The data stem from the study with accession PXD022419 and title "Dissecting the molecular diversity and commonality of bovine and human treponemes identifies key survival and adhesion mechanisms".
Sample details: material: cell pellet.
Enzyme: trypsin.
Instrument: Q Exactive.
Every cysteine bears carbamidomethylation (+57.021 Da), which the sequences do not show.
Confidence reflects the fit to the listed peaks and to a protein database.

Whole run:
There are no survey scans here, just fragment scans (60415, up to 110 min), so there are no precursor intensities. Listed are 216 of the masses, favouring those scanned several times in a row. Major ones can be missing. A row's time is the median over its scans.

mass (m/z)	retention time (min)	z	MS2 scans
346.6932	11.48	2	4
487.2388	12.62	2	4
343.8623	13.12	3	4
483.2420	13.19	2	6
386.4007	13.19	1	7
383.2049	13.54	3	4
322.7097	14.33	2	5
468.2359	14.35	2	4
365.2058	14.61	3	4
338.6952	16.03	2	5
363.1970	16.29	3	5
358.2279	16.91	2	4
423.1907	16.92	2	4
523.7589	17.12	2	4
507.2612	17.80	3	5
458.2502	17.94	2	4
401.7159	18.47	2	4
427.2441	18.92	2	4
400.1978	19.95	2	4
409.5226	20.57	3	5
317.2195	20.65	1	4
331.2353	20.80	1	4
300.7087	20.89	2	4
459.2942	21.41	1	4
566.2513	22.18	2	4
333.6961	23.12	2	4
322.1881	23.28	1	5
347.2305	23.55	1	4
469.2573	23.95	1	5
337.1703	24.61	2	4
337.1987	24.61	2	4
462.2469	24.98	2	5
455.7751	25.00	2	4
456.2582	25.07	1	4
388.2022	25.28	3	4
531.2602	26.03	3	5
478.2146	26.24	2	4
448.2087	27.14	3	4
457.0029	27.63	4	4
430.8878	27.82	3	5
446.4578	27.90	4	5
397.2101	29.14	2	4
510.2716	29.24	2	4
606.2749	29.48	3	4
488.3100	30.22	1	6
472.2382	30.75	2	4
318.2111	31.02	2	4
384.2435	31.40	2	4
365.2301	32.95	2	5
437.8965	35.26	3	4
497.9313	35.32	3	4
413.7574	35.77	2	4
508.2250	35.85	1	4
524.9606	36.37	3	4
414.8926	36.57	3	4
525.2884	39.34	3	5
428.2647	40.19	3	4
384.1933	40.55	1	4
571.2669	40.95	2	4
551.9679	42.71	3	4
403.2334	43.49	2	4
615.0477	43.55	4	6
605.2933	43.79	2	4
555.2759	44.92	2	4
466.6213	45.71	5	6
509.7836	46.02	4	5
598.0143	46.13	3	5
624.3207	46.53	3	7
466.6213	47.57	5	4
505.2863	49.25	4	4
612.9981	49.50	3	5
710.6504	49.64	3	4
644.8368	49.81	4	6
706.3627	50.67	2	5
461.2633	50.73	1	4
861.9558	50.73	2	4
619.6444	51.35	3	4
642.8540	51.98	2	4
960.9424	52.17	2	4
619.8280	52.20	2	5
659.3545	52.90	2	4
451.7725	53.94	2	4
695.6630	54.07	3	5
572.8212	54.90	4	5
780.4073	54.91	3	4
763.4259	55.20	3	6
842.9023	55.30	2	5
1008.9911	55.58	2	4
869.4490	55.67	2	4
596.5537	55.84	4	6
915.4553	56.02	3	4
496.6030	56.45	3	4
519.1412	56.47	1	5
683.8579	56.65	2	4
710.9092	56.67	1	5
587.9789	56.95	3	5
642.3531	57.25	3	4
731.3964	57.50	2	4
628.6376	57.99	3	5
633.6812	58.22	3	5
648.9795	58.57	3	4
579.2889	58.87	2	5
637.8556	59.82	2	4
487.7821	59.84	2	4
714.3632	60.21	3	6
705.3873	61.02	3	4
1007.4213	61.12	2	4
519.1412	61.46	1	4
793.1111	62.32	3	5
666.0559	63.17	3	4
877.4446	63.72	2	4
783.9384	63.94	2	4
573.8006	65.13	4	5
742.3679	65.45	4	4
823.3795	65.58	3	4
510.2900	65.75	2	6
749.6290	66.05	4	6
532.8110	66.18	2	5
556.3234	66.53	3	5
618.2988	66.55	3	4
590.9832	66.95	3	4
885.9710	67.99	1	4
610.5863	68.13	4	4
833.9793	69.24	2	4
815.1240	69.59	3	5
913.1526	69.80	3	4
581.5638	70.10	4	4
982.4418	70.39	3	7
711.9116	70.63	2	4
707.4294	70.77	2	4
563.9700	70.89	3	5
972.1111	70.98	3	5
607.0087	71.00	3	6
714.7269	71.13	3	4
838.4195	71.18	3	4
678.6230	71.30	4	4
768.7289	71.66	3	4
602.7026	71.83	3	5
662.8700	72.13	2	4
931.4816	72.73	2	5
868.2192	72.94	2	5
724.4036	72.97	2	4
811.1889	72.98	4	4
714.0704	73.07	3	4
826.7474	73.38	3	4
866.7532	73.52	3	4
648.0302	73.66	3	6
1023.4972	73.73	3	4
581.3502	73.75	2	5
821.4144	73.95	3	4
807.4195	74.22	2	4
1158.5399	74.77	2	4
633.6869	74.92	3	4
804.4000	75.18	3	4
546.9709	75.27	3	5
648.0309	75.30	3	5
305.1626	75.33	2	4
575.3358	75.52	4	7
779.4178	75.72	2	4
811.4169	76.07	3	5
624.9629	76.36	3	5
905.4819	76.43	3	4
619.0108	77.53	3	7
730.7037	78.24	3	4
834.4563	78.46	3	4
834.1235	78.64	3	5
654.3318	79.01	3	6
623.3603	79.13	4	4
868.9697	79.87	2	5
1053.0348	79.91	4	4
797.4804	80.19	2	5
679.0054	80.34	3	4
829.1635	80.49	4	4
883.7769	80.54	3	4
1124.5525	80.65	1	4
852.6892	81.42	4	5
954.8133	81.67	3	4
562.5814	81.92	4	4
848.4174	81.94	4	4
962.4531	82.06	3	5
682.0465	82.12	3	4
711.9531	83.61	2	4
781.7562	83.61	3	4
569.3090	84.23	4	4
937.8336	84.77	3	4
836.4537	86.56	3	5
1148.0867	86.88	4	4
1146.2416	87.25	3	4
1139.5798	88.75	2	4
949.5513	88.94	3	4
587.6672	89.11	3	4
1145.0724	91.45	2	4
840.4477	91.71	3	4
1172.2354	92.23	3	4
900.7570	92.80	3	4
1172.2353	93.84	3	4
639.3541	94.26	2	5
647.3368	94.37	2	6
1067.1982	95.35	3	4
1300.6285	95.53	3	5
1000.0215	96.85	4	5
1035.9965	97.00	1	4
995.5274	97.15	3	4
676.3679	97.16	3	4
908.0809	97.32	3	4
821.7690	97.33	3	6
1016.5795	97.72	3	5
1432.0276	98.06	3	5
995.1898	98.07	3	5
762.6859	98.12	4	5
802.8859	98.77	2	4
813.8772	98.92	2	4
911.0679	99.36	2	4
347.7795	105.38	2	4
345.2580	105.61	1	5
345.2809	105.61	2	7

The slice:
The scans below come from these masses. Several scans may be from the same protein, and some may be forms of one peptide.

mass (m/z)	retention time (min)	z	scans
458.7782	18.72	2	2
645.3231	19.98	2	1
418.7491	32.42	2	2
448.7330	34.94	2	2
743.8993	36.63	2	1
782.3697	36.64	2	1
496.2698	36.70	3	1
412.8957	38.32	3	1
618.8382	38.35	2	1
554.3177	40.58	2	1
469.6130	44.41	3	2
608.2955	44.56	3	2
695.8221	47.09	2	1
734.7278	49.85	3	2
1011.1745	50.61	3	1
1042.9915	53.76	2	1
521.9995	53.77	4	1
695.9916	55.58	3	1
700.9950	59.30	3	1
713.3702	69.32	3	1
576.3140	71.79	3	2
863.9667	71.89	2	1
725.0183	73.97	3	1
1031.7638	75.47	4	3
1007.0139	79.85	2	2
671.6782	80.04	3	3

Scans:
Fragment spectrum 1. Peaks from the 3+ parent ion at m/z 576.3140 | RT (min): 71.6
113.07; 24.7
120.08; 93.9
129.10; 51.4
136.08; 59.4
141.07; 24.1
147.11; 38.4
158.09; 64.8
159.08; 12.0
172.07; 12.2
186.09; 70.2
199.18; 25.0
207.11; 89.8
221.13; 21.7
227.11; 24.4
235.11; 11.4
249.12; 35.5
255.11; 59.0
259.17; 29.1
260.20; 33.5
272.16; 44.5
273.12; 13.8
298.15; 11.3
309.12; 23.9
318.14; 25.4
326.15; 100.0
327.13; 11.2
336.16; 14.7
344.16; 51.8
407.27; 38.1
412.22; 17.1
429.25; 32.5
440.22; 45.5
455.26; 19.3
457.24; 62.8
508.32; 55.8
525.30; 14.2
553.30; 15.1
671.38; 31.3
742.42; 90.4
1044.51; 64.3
Putative peptide: NASALIIGGGMAYTFLK (confidence 99%)
Source protein: Phosphoglycerate kinase (pgk, A0A0B7GTT2, Treponema phagedenis)
Explained peaks:
147.11	y1
260.20	y2
407.27	y3
508.32	y4
671.38	y5
742.42	y6
1044.51	y10
186.09	b2
273.12	b3
344.16	b4
457.24	b5
129.10	y1-H2O
255.11	b3-H2O
326.15	b4-H2O
327.13	b4-NH3
440.22	b5-NH3
553.30	b6-NH3
158.09	a2
429.25	a5
141.07	int AS-H2O
159.08	int AS
172.07	int GGG
207.11	int AY-CO
221.13	int TF-CO
235.11	int AY
249.12	int TF
272.16	int SAL
318.14	int AYT-H2O
336.16	int AYT
120.08	imm(F)
136.08	imm(Y)

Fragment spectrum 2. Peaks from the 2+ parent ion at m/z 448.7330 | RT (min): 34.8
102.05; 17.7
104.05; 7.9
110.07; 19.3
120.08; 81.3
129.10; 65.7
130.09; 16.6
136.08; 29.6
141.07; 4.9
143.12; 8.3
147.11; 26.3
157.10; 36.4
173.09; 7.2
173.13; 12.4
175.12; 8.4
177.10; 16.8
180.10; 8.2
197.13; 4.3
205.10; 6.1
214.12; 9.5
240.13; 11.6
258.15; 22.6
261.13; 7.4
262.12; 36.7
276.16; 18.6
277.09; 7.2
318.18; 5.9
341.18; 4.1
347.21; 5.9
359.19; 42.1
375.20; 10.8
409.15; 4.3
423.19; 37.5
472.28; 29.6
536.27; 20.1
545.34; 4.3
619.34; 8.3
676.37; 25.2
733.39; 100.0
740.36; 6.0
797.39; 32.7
Putative peptide: VGGFLM(ox)EK (confidence 99%)
Source protein: Phosphoglycerate kinase (pgk, A0A0B7GTT2, Treponema phagedenis)
Explained peaks:
147.11	y1
276.16	y2
423.19	y3
536.27	y4
740.36	y6
797.39	y7
157.10	b2
214.12	b3
130.09	y1-NH3
258.15	y2-H2O
359.19	y3-CH4SO
472.28	y4-CH4SO
619.34	y5-CH4SO
676.37	y6-CH4SO
733.39	y7-CH4SO
129.10	a2
177.10	int GF-CO
205.10	int GF
261.13	int LM(ox)
262.12	int GGF
277.09	int M(ox)E
318.18	int GFL
375.20	int GGFL
102.05	imm(E)
104.05	imm(M)
120.08	imm(F)

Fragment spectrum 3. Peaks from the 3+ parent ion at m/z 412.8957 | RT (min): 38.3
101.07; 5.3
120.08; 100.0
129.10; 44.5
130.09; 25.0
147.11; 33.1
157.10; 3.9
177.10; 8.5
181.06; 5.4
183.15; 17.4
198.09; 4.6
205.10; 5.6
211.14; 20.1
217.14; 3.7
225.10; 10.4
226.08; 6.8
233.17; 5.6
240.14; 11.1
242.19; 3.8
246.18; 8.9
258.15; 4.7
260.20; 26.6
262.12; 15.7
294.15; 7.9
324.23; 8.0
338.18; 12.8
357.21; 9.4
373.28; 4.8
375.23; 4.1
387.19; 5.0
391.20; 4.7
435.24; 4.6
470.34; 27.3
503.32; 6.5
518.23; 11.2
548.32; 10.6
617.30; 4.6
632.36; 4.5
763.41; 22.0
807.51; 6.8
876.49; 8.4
Relative to scan 2, the neutral mass is about 340.21 Da heavier. Recurring here: that scan's b2 and y1. Moved by the same mass: that scan's y3 to 763.41 (y6 here), y4 to 876.49 (y7 here).
Putative peptide: VGGFLMEKEVK (confidence 99%)
Source protein: Phosphoglycerate kinase (pgk, A0A0B7GTT2, Treponema phagedenis)
Explained peaks:
147.11	y1
246.18	y2
375.23	y3
503.32	y4
632.36	y5
763.41	y6
876.49	y7
157.10	b2
130.09	y1-NH3
357.21	y3-H2O
129.10	a2
177.10	int GF-CO
205.10	int GF
240.14	int EK-H2O
258.15	int EK
262.12	int GGF
387.19	int EKE
518.23	int MEKE
120.08	imm(F)

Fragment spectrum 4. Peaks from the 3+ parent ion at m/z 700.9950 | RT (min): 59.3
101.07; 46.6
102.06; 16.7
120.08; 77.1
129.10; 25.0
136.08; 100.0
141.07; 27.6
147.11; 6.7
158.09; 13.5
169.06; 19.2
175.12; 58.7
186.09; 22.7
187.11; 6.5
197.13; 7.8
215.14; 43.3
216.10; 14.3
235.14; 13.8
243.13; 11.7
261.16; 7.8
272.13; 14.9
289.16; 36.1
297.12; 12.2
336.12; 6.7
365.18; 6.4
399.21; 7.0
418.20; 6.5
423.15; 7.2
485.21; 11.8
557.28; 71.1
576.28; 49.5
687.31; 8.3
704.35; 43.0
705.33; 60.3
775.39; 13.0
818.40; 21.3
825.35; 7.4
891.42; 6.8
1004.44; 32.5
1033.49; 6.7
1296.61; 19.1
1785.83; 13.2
Putative peptide: ELASYGDVYVNDAFGTAH(ox)R (confidence 40%)
Source protein: Phosphoglycerate kinase (pgk, A0A0B7GTT2, Treponema phagedenis), if the peptide is right
Explained peaks:
175.12	y1
399.21	y3
557.28	y5
704.35	y6
775.39	y7
1004.44	y9
243.13	b2
158.09	y1-NH3
102.06	a1
215.14	a2
336.12	int YGD
423.15	int SYGD
120.08	imm(F)
136.08	imm(Y)

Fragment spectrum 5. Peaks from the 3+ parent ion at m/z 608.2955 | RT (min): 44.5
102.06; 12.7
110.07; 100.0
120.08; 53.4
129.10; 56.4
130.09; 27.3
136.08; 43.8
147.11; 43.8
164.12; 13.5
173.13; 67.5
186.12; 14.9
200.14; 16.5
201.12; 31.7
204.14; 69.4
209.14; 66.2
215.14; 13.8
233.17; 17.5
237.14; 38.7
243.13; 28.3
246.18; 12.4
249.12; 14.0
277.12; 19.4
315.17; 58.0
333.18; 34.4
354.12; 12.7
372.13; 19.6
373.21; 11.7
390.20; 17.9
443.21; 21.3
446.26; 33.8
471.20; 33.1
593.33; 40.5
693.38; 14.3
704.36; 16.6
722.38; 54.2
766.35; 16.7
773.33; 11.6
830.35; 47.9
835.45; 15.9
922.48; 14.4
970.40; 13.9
Putative peptide: M(ox)SHVSTGGGASLEFLEGK (confidence 99%)
Source protein: Phosphoglycerate kinase (pgk, A0A0B7GTT2, Treponema phagedenis)
Explained peaks:
147.11	y1
204.14	y2
333.18	y3
446.26	y4
593.33	y5
722.38	y6
835.45	y7
922.48	y8
372.13	b3
471.20	b4
773.33	b8
830.35	b9
129.10	y1-H2O
130.09	y1-NH3
186.12	y2-H2O
315.17	y3-H2O
704.36	y6-H2O
354.12	b3-H2O
766.35	b9-CH4SO
970.40	b11-H2O
443.21	a4
173.13	int SL-CO
201.12	int SL
209.14	int HV-CO
215.14	int LE-CO
237.14	int HV
243.13	int LE
249.12	int EF-CO
277.12	int EF
390.20	int LEF
102.06	imm(E)
110.07	imm(H)
120.08	imm(F)

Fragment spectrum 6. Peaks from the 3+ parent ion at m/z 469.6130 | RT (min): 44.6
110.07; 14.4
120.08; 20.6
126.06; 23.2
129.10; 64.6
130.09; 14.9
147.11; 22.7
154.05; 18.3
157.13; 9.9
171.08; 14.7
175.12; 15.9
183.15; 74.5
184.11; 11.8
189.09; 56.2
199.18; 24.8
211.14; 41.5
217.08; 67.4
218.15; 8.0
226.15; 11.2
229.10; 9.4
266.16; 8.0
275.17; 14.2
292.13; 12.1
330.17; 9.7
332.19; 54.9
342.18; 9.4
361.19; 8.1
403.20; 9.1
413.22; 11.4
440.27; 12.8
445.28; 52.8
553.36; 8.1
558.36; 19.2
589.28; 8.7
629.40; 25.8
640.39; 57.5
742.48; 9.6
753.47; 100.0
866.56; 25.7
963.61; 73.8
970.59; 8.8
Putative peptide: NPPKPMIAIIGGAK (confidence 99%)
Source protein: Phosphoglycerate kinase (pgk, A0A0B7GTT2, Treponema phagedenis)
Explained peaks:
147.11	y1
218.15	y2
275.17	y3
332.19	y4
445.28	y5
558.36	y6
629.40	y7
742.48	y8
129.10	y1-H2O
130.09	y1-NH3
292.13	b3-NH3
184.11	a2
342.18	int PMI
413.22	int PMIA
Further peaks fit a co-eluting peptide: SEIIPIISLHKR, 3+, precursor 469.29. Ions: y1 175.12, b2 217.08, b3 330.17, y3 440.27, y4 553.36, y5 640.39, y6 753.47, y7 866.56, y8 963.61

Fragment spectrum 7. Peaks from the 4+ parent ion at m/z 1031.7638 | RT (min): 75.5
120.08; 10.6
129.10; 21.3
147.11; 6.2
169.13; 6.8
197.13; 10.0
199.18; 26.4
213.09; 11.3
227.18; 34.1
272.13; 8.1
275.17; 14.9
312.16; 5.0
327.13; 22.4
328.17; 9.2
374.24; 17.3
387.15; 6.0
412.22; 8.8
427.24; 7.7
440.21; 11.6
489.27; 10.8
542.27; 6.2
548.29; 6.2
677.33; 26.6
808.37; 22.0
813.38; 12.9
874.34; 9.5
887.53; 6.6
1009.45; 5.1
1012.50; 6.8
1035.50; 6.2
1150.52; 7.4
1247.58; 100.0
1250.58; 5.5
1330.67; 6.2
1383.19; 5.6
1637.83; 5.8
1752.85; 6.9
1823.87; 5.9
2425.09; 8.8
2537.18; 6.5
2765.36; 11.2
Putative peptide: IILPVDHVCAETFAADAKPVMVDGVDIPDNLMGMDVGAK (confidence 90%)
Source protein: Phosphoglycerate kinase (pgk, A0A0B7GTT2, Treponema phagedenis)
Explained peaks:
147.11	y1
275.17	y3
374.24	y4
489.27	y5
677.33	y7
808.37	y8
1035.50	y10
1150.52	y11
1247.58	y12
227.18	b2
887.53	b8
1637.83	b15
1752.85	b16
129.10	y1-H2O
1330.67	b12-H2O
199.18	a2
169.13	int PV-CO
197.13	int PV
213.09	int PD
272.13	int VDG
312.16	int PVD
327.13	int PDN
328.17	int PVM
387.15	int DGVD
412.22	int DAKP
427.24	int PVMV
440.21	int IPDN
542.27	int PVMVD
548.29	int PVDHV
120.08	imm(F)

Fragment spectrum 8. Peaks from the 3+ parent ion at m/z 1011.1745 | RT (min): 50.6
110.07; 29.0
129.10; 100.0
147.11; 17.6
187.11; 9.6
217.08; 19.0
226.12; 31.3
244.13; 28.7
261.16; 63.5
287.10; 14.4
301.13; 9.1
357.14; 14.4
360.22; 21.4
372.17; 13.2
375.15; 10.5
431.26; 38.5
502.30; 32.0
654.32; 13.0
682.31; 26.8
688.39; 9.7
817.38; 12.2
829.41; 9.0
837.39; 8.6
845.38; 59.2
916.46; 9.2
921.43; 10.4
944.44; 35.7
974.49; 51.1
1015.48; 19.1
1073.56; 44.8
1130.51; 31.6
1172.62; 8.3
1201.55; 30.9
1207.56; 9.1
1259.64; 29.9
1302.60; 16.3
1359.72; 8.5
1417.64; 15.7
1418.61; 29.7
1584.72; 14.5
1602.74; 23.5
Putative peptide: GTSEVAHYVADATDKGAVSVVGGGDSVAAVNK (confidence 99%)
Source protein: Phosphoglycerate kinase (pgk, A0A0B7GTT2, Treponema phagedenis)
Explained peaks:
147.11	y1
261.16	y2
360.22	y3
431.26	y4
502.30	y5
688.39	y7
974.49	y11
1073.56	y12
1172.62	y13
1259.64	y14
375.15	b4
682.31	b7
845.38	b8
944.44	b9
1015.48	b10
1130.51	b11
1201.55	b12
1302.60	b13
1417.64	b14
1602.74	b16
837.39	b17^2
129.10	y1-H2O
244.13	y2-NH3
357.14	b4-H2O
1584.72	b16-H2O
921.43	b19-H2O^2
1207.56	b26-NH3^2
654.32	a7
817.38	a8
916.46	a9
187.11	int VS
217.08	int SE
287.10	int GGGD
301.13	int HY
372.17	int AHY
110.07	imm(H)

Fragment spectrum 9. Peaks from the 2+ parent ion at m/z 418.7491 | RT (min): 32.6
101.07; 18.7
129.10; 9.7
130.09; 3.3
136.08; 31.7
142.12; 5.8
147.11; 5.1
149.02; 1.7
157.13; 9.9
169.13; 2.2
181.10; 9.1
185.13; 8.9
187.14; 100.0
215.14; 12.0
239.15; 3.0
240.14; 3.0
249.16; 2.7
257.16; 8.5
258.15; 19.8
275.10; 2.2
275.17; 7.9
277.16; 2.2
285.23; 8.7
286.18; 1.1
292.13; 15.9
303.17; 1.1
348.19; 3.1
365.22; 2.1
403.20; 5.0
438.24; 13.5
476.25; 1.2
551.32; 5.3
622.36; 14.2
Putative peptide: TLALYQK (confidence 99%)
Source protein: Phosphoglycerate kinase (pgk, A0A0B7GTT2, Treponema phagedenis)
Explained peaks:
147.11	y1
275.17	y2
438.24	y3
551.32	y4
622.36	y5
215.14	b2
286.18	b3
129.10	y1-H2O
130.09	y1-NH3
257.16	y2-H2O
258.15	y2-NH3
303.17	y5-NH3^2
187.14	a2
157.13	int LA-CO
185.13	int LA
249.16	int LY-CO
277.16	int LY
292.13	int YQ
348.19	int ALY
476.25	int ALYQ
136.08	imm(Y)

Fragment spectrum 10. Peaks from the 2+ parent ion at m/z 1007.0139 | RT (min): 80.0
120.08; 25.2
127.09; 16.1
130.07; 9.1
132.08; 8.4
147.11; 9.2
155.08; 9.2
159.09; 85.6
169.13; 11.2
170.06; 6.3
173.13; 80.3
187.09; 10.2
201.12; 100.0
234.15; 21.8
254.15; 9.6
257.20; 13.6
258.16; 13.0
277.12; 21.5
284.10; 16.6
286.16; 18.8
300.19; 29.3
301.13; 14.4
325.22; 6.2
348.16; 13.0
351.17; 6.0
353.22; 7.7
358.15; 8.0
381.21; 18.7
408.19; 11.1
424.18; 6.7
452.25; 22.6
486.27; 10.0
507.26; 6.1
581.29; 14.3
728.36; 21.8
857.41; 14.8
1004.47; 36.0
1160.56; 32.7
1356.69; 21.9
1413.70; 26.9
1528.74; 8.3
Putative peptide: SIVWNGPVGVFEFEAFSK (confidence 99%)
Source protein: Phosphoglycerate kinase (pgk, A0A0B7GTT2, Treponema phagedenis)
Explained peaks:
147.11	y1
234.15	y2
381.21	y3
452.25	y4
581.29	y5
728.36	y6
857.41	y7
1004.47	y8
1160.56	y10
1356.69	y12
1413.70	y13
201.12	b2
300.19	b3
486.27	b4
173.13	a2
127.09	int GP-CO
155.08	int GP
254.15	int GPV
258.16	int VW-CO
277.12	int FE
286.16	int VW
301.13	int WN
348.16	int FEA
353.22	int PVGV
358.15	int WNG
424.18	int FEF
120.08	imm(F)
159.09	imm(W)

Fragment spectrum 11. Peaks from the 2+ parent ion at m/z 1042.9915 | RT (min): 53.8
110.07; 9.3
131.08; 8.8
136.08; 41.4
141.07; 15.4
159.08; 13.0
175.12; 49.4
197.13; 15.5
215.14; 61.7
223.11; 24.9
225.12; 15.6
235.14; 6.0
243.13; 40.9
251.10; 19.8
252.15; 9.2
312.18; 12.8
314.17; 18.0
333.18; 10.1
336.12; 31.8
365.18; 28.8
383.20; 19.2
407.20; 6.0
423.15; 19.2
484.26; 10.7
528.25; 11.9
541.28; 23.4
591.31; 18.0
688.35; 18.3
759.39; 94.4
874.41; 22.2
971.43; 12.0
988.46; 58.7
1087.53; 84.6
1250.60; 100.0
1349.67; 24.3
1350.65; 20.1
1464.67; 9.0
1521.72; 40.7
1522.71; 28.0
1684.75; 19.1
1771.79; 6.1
Putative peptide: ELASYGDVYVNDAFGTAHR (confidence 99%)
Source protein: Phosphoglycerate kinase (pgk, A0A0B7GTT2, Treponema phagedenis)
Explained peaks:
175.12	y1
312.18	y2
484.26	y4
541.28	y5
688.35	y6
759.39	y7
874.41	y8
988.46	y9
1087.53	y10
1250.60	y11
1349.67	y12
1464.67	y13
1521.72	y14
1684.75	y15
1771.79	y16
243.13	b2
314.17	b3
971.43	y9-NH3
225.12	b2-H2O
215.14	a2
131.08	int AS-CO
141.07	int AS-H2O
159.08	int AS
223.11	int SY-CO
251.10	int SY
336.12	int YGD
423.15	int SYGD
110.07	imm(H)
136.08	imm(Y)

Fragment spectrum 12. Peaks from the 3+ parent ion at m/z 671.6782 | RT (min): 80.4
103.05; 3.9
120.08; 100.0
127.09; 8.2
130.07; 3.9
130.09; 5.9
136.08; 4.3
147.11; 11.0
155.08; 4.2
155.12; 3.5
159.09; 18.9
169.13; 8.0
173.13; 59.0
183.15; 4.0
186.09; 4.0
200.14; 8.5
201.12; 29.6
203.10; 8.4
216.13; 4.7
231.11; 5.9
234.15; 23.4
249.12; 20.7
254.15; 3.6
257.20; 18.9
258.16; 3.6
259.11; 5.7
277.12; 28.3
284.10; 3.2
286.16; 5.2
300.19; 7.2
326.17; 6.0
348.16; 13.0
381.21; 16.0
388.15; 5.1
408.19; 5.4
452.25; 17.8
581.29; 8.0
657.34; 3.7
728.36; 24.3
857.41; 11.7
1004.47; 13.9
The same neutral mass as scan 10, in a different charge state and at about the same time. Recurring here: scan 10's y1, y2, y3, y4, y5, y6, y7 and y8.
Putative peptide: SIVWNGPVGVFEFEAFSK (confidence 99%)
Source protein: Phosphoglycerate kinase (pgk, A0A0B7GTT2, Treponema phagedenis)
Explained peaks:
147.11	y1
234.15	y2
381.21	y3
452.25	y4
581.29	y5
728.36	y6
857.41	y7
1004.47	y8
201.12	b2
300.19	b3
657.34	b6
130.09	y1-NH3
216.13	y2-H2O
173.13	a2
127.09	int GP-CO
155.08	int GP
249.12	int FE-CO
254.15	int GPV
258.16	int VW-CO
259.11	int FE-H2O
277.12	int FE
286.16	int VW
348.16	int FEA
120.08	imm(F)
159.09	imm(W)

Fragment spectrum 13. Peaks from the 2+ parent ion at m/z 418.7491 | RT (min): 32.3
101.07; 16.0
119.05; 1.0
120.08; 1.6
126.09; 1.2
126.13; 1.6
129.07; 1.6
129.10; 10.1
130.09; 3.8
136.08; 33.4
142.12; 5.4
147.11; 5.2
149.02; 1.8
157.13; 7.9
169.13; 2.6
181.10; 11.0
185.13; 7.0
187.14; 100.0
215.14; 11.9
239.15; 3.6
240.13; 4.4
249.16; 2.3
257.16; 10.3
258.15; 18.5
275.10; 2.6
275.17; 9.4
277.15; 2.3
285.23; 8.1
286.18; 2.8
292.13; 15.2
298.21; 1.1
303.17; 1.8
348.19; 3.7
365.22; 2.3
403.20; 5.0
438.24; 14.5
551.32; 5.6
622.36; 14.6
The same precursor as scan 9 and at about the same time. The peaks in common include scan 9's b2, b3, y1, y2, y3, y4 and y5.
Putative peptide: TLALYQK (confidence 99%)
Source protein: Phosphoglycerate kinase (pgk, A0A0B7GTT2, Treponema phagedenis)
Explained peaks:
147.11	y1
275.17	y2
438.24	y3
551.32	y4
622.36	y5
215.14	b2
286.18	b3
129.10	y1-H2O
130.09	y1-NH3
257.16	y2-H2O
258.15	y2-NH3
303.17	y5-NH3^2
187.14	a2
157.13	int LA-CO
185.13	int LA
249.16	int LY-CO
277.15	int LY
292.13	int YQ
298.21	int LAL
348.19	int ALY
136.08	imm(Y)

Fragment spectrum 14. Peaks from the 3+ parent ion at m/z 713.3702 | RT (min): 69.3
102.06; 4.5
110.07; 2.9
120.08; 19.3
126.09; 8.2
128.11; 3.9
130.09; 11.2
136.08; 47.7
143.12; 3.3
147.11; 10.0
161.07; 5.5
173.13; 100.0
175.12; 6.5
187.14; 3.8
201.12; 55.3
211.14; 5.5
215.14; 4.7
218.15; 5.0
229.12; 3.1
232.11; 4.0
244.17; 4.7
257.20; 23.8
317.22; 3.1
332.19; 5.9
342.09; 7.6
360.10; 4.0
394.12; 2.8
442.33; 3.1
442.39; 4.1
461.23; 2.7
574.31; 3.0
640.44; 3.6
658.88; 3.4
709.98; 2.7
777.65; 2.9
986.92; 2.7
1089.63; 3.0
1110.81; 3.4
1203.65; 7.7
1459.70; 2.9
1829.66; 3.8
Putative peptide: SLVEDDYLDTAKTLLENAK (confidence 90%)
Source protein: Phosphoglycerate kinase (pgk, A0A0B7GTT2, Treponema phagedenis)
Explained peaks:
147.11	y1
218.15	y2
332.19	y3
461.23	y4
574.31	y5
1203.65	y11
658.88	y12^2
201.12	b2
130.09	y1-NH3
173.13	a2
187.14	int TL-CO
215.14	int TL
229.12	int VE
342.09	int EDD-H2O
360.10	int EDD
394.12	int DDY
102.06	imm(E)
136.08	imm(Y)

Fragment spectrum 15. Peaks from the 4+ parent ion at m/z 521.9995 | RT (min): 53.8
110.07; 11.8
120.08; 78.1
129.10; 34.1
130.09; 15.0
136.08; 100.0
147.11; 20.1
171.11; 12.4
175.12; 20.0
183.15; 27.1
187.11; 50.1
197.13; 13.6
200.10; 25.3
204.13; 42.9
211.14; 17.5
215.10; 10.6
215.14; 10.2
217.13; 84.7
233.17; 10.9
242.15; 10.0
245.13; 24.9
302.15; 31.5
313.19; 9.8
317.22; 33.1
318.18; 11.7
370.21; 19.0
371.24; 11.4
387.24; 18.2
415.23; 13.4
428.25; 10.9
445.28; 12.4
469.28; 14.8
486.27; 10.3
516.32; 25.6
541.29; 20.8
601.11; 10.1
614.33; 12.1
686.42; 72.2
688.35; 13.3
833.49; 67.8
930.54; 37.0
The same neutral mass as scan 11, at another charge and at about the same time. Recurring here: that scan's y1, y5 and y6.
Putative peptide: ELASYGDVYVNDAFGTAHR (confidence 60%)
Source protein: Phosphoglycerate kinase (pgk, A0A0B7GTT2, Treponema phagedenis), if the peptide is right
Explained peaks:
175.12	y1
541.29	y5
688.35	y6
215.14	a2
110.07	imm(H)
120.08	imm(F)
136.08	imm(Y)
Further peaks fit a co-eluting peptide: IPFGIAQIGK, 2+, precursor 522.32. Ions: y1 147.11, y2 204.13, b2 211.14, y3 317.22, b4 415.23, y4 445.28, y5 516.32, y7 686.42, y8 833.49, y9 930.54

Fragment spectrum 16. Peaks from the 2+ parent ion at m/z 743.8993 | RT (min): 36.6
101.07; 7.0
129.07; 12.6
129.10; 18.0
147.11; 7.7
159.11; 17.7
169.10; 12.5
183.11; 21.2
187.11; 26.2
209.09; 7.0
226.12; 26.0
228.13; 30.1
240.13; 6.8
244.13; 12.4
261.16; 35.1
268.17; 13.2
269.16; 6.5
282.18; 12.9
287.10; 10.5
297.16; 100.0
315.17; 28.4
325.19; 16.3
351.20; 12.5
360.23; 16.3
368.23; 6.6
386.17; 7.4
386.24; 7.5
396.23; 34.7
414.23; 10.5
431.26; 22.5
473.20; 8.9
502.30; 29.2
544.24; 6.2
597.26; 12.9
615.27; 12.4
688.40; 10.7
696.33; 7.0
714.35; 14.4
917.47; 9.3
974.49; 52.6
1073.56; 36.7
Relative to scan 8, this peptide measures about 1544.72 Da lighter. The peaks in common include scan 8's y1, y2, y3, y4, y5, y7, y11 and y12.
Putative peptide: GAVSVVGGGDSVAAVNK (confidence 99%)
Source protein: Phosphoglycerate kinase (pgk, A0A0B7GTT2, Treponema phagedenis)
Explained peaks:
147.11	y1
261.16	y2
360.23	y3
431.26	y4
502.30	y5
688.40	y7
917.47	y10
974.49	y11
1073.56	y12
129.07	b2
228.13	b3
315.17	b4
414.23	b5
129.10	y1-H2O
244.13	y2-NH3
297.16	b4-H2O
396.23	b5-H2O
101.07	a2
386.24	a5
159.11	int VS-CO
169.10	int VS-H2O
187.11	int VS
287.10	int GGGD

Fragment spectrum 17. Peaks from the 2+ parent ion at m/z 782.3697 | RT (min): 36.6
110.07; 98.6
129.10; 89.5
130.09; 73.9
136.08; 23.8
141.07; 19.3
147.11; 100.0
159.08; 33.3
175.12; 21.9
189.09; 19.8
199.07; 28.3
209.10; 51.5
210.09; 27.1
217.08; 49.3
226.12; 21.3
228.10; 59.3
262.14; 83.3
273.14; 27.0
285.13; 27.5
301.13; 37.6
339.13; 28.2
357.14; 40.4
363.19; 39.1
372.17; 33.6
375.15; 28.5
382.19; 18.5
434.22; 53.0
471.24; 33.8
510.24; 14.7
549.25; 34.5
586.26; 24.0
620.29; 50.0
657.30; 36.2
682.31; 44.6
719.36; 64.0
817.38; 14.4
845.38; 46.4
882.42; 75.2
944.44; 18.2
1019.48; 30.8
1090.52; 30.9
Against scan 8, this peptide measures about 1467.78 Da lighter. Recurring here: scan 8's b4, b7, b8, b9 and y1.
Putative peptide: GTSEVAHYVADATDK (confidence 99%)
Source protein: Phosphoglycerate kinase (pgk, A0A0B7GTT2, Treponema phagedenis)
Explained peaks:
147.11	y1
262.14	y2
363.19	y3
434.22	y4
549.25	y5
620.29	y6
719.36	y7
882.42	y8
1019.48	y9
510.24	y9^2
1090.52	y10
159.08	b2
375.15	b4
682.31	b7
845.38	b8
944.44	b9
129.10	y1-H2O
130.09	y1-NH3
141.07	b2-H2O
228.10	b3-H2O
357.14	b4-H2O
189.09	int TS
199.07	int SE-H2O
209.10	int AH
217.08	int SE
273.14	int HY-CO
301.13	int HY
372.17	int AHY
471.24	int VAHY
110.07	imm(H)
136.08	imm(Y)

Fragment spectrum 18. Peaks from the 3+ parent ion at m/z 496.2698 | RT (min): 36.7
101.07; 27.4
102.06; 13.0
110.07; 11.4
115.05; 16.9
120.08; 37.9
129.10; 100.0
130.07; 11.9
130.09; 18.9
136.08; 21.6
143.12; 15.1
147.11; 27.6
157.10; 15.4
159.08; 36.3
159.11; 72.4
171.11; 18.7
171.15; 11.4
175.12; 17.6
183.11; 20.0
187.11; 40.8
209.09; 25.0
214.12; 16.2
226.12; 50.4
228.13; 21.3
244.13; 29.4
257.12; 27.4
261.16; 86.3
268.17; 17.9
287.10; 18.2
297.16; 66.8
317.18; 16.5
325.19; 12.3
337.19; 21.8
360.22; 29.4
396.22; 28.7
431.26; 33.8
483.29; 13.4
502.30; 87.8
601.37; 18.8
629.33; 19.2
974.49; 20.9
Same neutral mass as scan 16, in a different charge state and at about the same time. Shared peaks include that scan's b3, y1, y2, y3, y4, y5 and y11.
Putative peptide: GAVSVVGGGDSVAAVNK (confidence 99%)
Source protein: Phosphoglycerate kinase (pgk, A0A0B7GTT2, Treponema phagedenis)
Explained peaks:
147.11	y1
261.16	y2
360.22	y3
431.26	y4
502.30	y5
601.37	y6
974.49	y11
228.13	b3
129.10	y1-H2O
130.09	y1-NH3
244.13	y2-NH3
297.16	b4-H2O
396.22	b5-H2O
101.07	a2
115.05	int GG
143.12	int AV-CO
157.10	int VG
159.11	int VS-CO
171.11	int AV
187.11	int VS
214.12	int VN
287.10	int GGGD

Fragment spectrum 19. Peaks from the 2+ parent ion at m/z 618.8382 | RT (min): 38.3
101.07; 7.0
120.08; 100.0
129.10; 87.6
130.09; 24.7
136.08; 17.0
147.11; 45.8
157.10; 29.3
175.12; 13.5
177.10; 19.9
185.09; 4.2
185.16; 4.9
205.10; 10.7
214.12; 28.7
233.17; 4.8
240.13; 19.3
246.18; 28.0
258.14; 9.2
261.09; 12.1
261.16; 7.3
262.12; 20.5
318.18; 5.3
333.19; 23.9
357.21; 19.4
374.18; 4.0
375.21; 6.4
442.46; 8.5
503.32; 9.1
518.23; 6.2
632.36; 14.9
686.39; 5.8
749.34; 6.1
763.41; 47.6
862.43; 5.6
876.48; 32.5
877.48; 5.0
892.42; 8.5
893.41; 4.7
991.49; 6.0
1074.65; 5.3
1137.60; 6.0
Same neutral mass as scan 3, in a different charge state and at about the same time. The peaks in common include scan 3's b2, y1, y2, y4, y5, y6 and y7.
Putative peptide: VGGFLMEKEVK (confidence 99%)
Source protein: Phosphoglycerate kinase (pgk, A0A0B7GTT2, Treponema phagedenis)
Explained peaks:
147.11	y1
246.18	y2
503.32	y4
632.36	y5
763.41	y6
876.48	y7
1137.60	y10
157.10	b2
214.12	b3
991.49	b9
130.09	y1-NH3
357.21	y3-H2O
129.10	a2
177.10	int GF-CO
205.10	int GF
233.17	int FL-CO
240.13	int EK-H2O
258.14	int EK
261.09	int ME
261.16	int FL
262.12	int GGF
318.18	int GFL
374.18	int LME
518.23	int MEKE
120.08	imm(F)

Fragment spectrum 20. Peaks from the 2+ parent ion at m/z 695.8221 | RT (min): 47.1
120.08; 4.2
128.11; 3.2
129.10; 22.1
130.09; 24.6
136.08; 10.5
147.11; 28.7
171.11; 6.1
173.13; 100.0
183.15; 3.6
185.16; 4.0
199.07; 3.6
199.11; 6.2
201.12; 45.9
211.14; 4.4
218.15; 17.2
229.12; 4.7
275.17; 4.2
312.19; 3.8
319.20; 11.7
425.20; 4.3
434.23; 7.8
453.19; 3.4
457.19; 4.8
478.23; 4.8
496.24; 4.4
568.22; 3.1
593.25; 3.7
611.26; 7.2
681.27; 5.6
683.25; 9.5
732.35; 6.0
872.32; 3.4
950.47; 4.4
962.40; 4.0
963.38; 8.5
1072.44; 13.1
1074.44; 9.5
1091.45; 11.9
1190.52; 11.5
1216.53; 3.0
Compared with scan 14, this peptide measures about 747.46 Da lighter. Recurring here: scan 14's b2, y1 and y2.
Putative peptide: SLVEDDYLDTAK plus a sodium ion in place of a proton (+21.982 Da), site not determined (confidence 90%)
Source protein: Phosphoglycerate kinase (pgk, A0A0B7GTT2, Treponema phagedenis)
Explained peaks:
147.11	y1
218.15	y2
319.20	y3
434.23	y4
962.40	y8
1091.45	y9
1190.52	y10
201.12	b2
681.27	b6
1072.44	b9
129.10	y1-H2O
130.09	y1-NH3
1074.44	y9-NH3
173.13	a2
229.12	int VE
136.08	imm(Y)

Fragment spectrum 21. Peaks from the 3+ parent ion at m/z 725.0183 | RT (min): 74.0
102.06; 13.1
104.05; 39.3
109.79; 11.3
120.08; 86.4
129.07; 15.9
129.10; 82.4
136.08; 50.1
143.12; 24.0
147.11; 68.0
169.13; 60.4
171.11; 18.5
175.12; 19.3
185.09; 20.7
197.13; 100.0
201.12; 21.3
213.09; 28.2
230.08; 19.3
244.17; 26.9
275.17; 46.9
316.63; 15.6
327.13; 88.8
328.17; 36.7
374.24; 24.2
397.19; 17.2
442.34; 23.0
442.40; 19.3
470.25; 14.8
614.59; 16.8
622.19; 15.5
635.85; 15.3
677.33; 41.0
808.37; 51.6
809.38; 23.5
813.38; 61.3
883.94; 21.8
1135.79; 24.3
Against scan 7, this peptide measures about 1950.99 Da lighter. The peaks in common include that scan's y1, y3, y4, y7 and y8.
Putative peptide: PVMVDGVDIPDNLMGMDVGAK (confidence 90%)
Source protein: Phosphoglycerate kinase (pgk, A0A0B7GTT2, Treponema phagedenis)
Explained peaks:
147.11	y1
275.17	y3
374.24	y4
677.33	y7
808.37	y8
197.13	b2
328.17	b3
813.38	b8
129.10	y1-H2O
201.12	y2-NH3
169.13	a2
129.07	int GA
185.09	int PD-CO
213.09	int PD
230.08	int DN
327.13	int PDN
104.05	imm(M)

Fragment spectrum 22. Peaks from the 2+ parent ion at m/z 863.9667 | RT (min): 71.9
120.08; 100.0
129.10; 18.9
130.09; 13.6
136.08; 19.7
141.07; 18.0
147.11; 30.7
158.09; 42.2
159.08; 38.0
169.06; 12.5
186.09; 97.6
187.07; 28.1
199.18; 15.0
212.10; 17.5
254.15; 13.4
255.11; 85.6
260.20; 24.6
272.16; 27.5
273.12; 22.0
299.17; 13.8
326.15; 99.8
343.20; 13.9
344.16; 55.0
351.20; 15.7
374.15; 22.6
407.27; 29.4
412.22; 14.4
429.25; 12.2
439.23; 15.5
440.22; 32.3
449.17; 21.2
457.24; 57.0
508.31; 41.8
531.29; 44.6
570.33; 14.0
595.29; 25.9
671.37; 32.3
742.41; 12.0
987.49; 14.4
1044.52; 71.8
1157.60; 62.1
Same neutral mass as scan 1, in a different charge state and at about the same time. Recurring here: that scan's b5, y1, y2, y3, y4, y5, y6 and y10.
Putative peptide: NASALIIGGGMAYTFLK (confidence 99%)
Source protein: Phosphoglycerate kinase (pgk, A0A0B7GTT2, Treponema phagedenis)
Explained peaks:
147.11	y1
260.20	y2
407.27	y3
508.31	y4
671.37	y5
742.41	y6
1044.52	y10
1157.60	y11
186.09	b2
273.12	b3
344.16	b4
457.24	b5
570.33	b6
129.10	y1-H2O
130.09	y1-NH3
169.06	b2-NH3
255.11	b3-H2O
326.15	b4-H2O
439.23	b5-H2O
440.22	b5-NH3
158.09	a2
429.25	a5
141.07	int AS-H2O
159.08	int AS
254.15	int SAL-H2O
272.16	int SAL
343.20	int ASAL
120.08	imm(F)
136.08	imm(Y)

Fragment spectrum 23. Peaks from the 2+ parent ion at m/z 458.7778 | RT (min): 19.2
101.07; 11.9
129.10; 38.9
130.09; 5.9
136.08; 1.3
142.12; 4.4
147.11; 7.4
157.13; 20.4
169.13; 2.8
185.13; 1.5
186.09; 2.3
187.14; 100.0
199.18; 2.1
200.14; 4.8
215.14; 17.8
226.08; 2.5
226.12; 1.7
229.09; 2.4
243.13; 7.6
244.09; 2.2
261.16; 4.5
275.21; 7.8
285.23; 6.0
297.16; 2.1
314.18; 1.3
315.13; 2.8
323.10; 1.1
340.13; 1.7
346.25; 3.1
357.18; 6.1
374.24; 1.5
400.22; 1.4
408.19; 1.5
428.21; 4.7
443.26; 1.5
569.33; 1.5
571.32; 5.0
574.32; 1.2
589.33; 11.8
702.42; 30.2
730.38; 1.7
Putative peptide: TLLENAKK (confidence 98%)
Source protein: Phosphoglycerate kinase (pgk, A0A0B7GTT2, Treponema phagedenis)
Explained peaks:
147.11	y1
275.21	y2
346.25	y3
589.33	y5
702.42	y6
215.14	b2
129.10	y1-H2O
130.09	y1-NH3
443.26	y4-NH3
571.32	y5-H2O
187.14	a2
186.09	int NA
200.14	int AK
226.08	int EN-H2O
243.13	int LE
244.09	int EN
314.18	int NAK
315.13	int ENA
357.18	int LEN
428.21	int LENA

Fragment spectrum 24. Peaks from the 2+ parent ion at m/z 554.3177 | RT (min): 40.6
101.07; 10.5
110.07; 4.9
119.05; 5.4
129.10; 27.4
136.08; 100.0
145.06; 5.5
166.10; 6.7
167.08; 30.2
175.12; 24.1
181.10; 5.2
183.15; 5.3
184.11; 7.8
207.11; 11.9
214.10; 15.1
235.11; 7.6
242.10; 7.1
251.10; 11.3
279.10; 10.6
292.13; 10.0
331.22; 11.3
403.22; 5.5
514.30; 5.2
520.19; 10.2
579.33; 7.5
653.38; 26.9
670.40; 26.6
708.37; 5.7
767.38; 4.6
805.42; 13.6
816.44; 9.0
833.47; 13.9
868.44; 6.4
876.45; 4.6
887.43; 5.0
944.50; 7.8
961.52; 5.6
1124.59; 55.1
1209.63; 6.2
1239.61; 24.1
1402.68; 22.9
Putative peptide: VKVGGFLMEK (confidence 60%)
Source protein: Phosphoglycerate kinase (pgk, A0A0B7GTT2, Treponema phagedenis), if the peptide is right
Explained peaks:
961.52	b9
129.10	y1-H2O
944.50	b9-NH3
Further peaks fit a co-eluting peptide: QMYDYQYPIERR, 3+, precursor 554.60. Ions: y1 175.12, y2 331.22, y5 670.40, y6 833.47, y8 1124.59, y9 1239.61, y10 1402.68

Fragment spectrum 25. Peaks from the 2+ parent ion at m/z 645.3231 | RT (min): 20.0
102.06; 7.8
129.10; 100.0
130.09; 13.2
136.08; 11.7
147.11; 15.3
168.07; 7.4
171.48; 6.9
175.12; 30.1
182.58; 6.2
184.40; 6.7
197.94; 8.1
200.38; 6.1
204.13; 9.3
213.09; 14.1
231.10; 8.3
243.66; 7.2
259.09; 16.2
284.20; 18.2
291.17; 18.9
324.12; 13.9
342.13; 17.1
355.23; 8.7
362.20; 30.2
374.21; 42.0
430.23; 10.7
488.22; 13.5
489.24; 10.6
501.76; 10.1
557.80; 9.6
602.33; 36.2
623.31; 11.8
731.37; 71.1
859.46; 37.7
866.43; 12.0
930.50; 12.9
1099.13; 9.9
Putative peptide: EETAKELDAQR (confidence 99%)
Source protein: Phosphoglycerate kinase (pgk, A0A0B7GTT2, Treponema phagedenis)
Explained peaks:
175.12	y1
374.21	y3
489.24	y4
602.33	y5
731.37	y6
859.46	y7
430.23	y7^2
930.50	y8
259.09	b2
342.13	b3-H2O
102.06	a1
231.10	a2

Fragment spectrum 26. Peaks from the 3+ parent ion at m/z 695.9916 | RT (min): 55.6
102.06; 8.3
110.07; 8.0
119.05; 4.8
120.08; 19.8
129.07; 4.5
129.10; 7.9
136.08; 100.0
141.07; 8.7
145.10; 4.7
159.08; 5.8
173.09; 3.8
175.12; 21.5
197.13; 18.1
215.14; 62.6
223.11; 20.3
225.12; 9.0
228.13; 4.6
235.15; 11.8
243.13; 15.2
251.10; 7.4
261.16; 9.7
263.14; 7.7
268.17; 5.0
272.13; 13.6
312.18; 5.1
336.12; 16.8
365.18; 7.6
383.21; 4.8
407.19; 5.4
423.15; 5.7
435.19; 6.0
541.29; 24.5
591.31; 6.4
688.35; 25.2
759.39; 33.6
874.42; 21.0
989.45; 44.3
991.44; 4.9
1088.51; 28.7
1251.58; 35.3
Compared with scan 11, the neutral mass is about 0.98 Da heavier. Recurring here: that scan's b2, y1, y2, y5, y6, y7 and y8. Shifted by that mass: that scan's y9 to 989.45, y10 to 1088.51, y11 to 1251.58.
Putative peptide: ELASYGDVYVN(deam)DAFGTAHR (confidence 99%)
Source protein: Phosphoglycerate kinase (pgk, A0A0B7GTT2, Treponema phagedenis)
Explained peaks:
175.12	y1
312.18	y2
383.21	y3
541.29	y5
688.35	y6
759.39	y7
874.42	y8
989.45	y9
1088.51	y10
1251.58	y11
243.13	b2
225.12	b2-H2O
102.06	a1
215.14	a2
141.07	int AS-H2O
145.10	int TA-CO
159.08	int AS
173.09	int TA
223.11	int SY-CO
235.15	int VY-CO
251.10	int SY
263.14	int VY
272.13	int GDV
336.12	int YGD
423.15	int SYGD
435.19	int YGDV
110.07	imm(H)
120.08	imm(F)
136.08	imm(Y)

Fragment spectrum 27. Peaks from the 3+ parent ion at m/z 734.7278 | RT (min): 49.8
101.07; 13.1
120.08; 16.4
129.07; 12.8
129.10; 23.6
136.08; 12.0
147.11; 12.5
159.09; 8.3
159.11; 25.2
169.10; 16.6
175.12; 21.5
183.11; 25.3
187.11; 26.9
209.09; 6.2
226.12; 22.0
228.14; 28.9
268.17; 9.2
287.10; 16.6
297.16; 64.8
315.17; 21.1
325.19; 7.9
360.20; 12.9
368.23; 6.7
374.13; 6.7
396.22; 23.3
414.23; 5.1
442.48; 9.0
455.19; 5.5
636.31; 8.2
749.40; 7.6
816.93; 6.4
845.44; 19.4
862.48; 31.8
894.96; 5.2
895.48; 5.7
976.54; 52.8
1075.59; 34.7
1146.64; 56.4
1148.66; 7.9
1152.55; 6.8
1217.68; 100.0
Against scan 18, the neutral mass is about 715.37 Da heavier. Recurring here: that scan's b3. Moved by the same mass: scan 18's y1 to 862.48 (y7 here), y2 to 976.54 (y8 here), y3 to 1075.59 (y9 here), y4 to 1146.64 (y10 here), y5 to 1217.68 (y11 here).
Putative peptide: GAVSVVGGGDSVAAVNKFNLANR (confidence 99%)
Source protein: Phosphoglycerate kinase (pgk, A0A0B7GTT2, Treponema phagedenis)
Explained peaks:
175.12	y1
360.20	y3
862.48	y7
976.54	y8
1075.59	y9
1146.64	y10
1217.68	y11
816.93	y16^2
845.44	y17^2
894.96	y18^2
129.07	b2
228.14	b3
315.17	b4
414.23	b5
297.16	b4-H2O
396.22	b5-H2O
101.07	a2
159.11	int VS-CO
169.10	int VS-H2O
187.11	int VS
287.10	int GGGD
120.08	imm(F)

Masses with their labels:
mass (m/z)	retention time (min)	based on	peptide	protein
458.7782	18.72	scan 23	TLLENAKK	pgk
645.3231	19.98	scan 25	EETAKELDAQR	pgk
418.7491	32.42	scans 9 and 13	TLALYQK	pgk
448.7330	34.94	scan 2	VGGFLM(ox)EK	pgk
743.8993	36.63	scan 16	GAVSVVGGGDSVAAVNK	pgk
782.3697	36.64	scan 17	GTSEVAHYVADATDK	pgk
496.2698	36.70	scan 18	GAVSVVGGGDSVAAVNK	pgk
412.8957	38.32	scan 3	VGGFLMEKEVK	pgk
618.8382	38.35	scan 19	VGGFLMEKEVK	pgk
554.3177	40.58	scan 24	VKVGGFLMEK (uncertain)	pgk, if the peptide is right
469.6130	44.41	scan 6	NPPKPMIAIIGGAK	pgk
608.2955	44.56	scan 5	M(ox)SHVSTGGGASLEFLEGK	pgk
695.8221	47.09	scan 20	SLVEDDYLDTAK, carrying a sodium ion in place of a proton (+21.982 Da) at an undetermined site	pgk
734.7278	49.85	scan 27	GAVSVVGGGDSVAAVNKFNLANR	pgk
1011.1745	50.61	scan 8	GTSEVAHYVADATDKGAVSVVGGGDSVAAVNK	pgk
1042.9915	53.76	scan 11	ELASYGDVYVNDAFGTAHR	pgk
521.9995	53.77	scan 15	ELASYGDVYVNDAFGTAHR (uncertain)	pgk, if the peptide is right
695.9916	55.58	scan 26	ELASYGDVYVN(deam)DAFGTAHR	pgk
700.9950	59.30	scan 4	ELASYGDVYVNDAFGTAH(ox)R (only a guess)	pgk, if the peptide is right
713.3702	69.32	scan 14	SLVEDDYLDTAKTLLENAK	pgk
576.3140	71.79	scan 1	NASALIIGGGMAYTFLK	pgk
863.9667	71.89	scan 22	NASALIIGGGMAYTFLK	pgk
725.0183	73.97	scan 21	PVMVDGVDIPDNLMGMDVGAK	pgk
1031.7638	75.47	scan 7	IILPVDHVCAETFAADAKPVMVDGVDIPDNLMGMDVGAK	pgk
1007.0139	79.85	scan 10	SIVWNGPVGVFEFEAFSK	pgk
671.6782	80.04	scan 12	SIVWNGPVGVFEFEAFSK	pgk

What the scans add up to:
- Scans 1, 2, 3, 5, 6, 7, 8, 9, 10, 11, 12, 13, 14, 16, 17, 18, 19, 20, 21, 22, 23, 25, 26 and 27: 18 peptides of Phosphoglycerate kinase (pgk, A0A0B7GTT2, Treponema phagedenis). These scans cover residues 140-150, 155-173, 189-199, 207-220, 234-250, 259-278, 283-328 and 335-408 of its 419 residues. Scans 4, 15 and 24 may belong here too.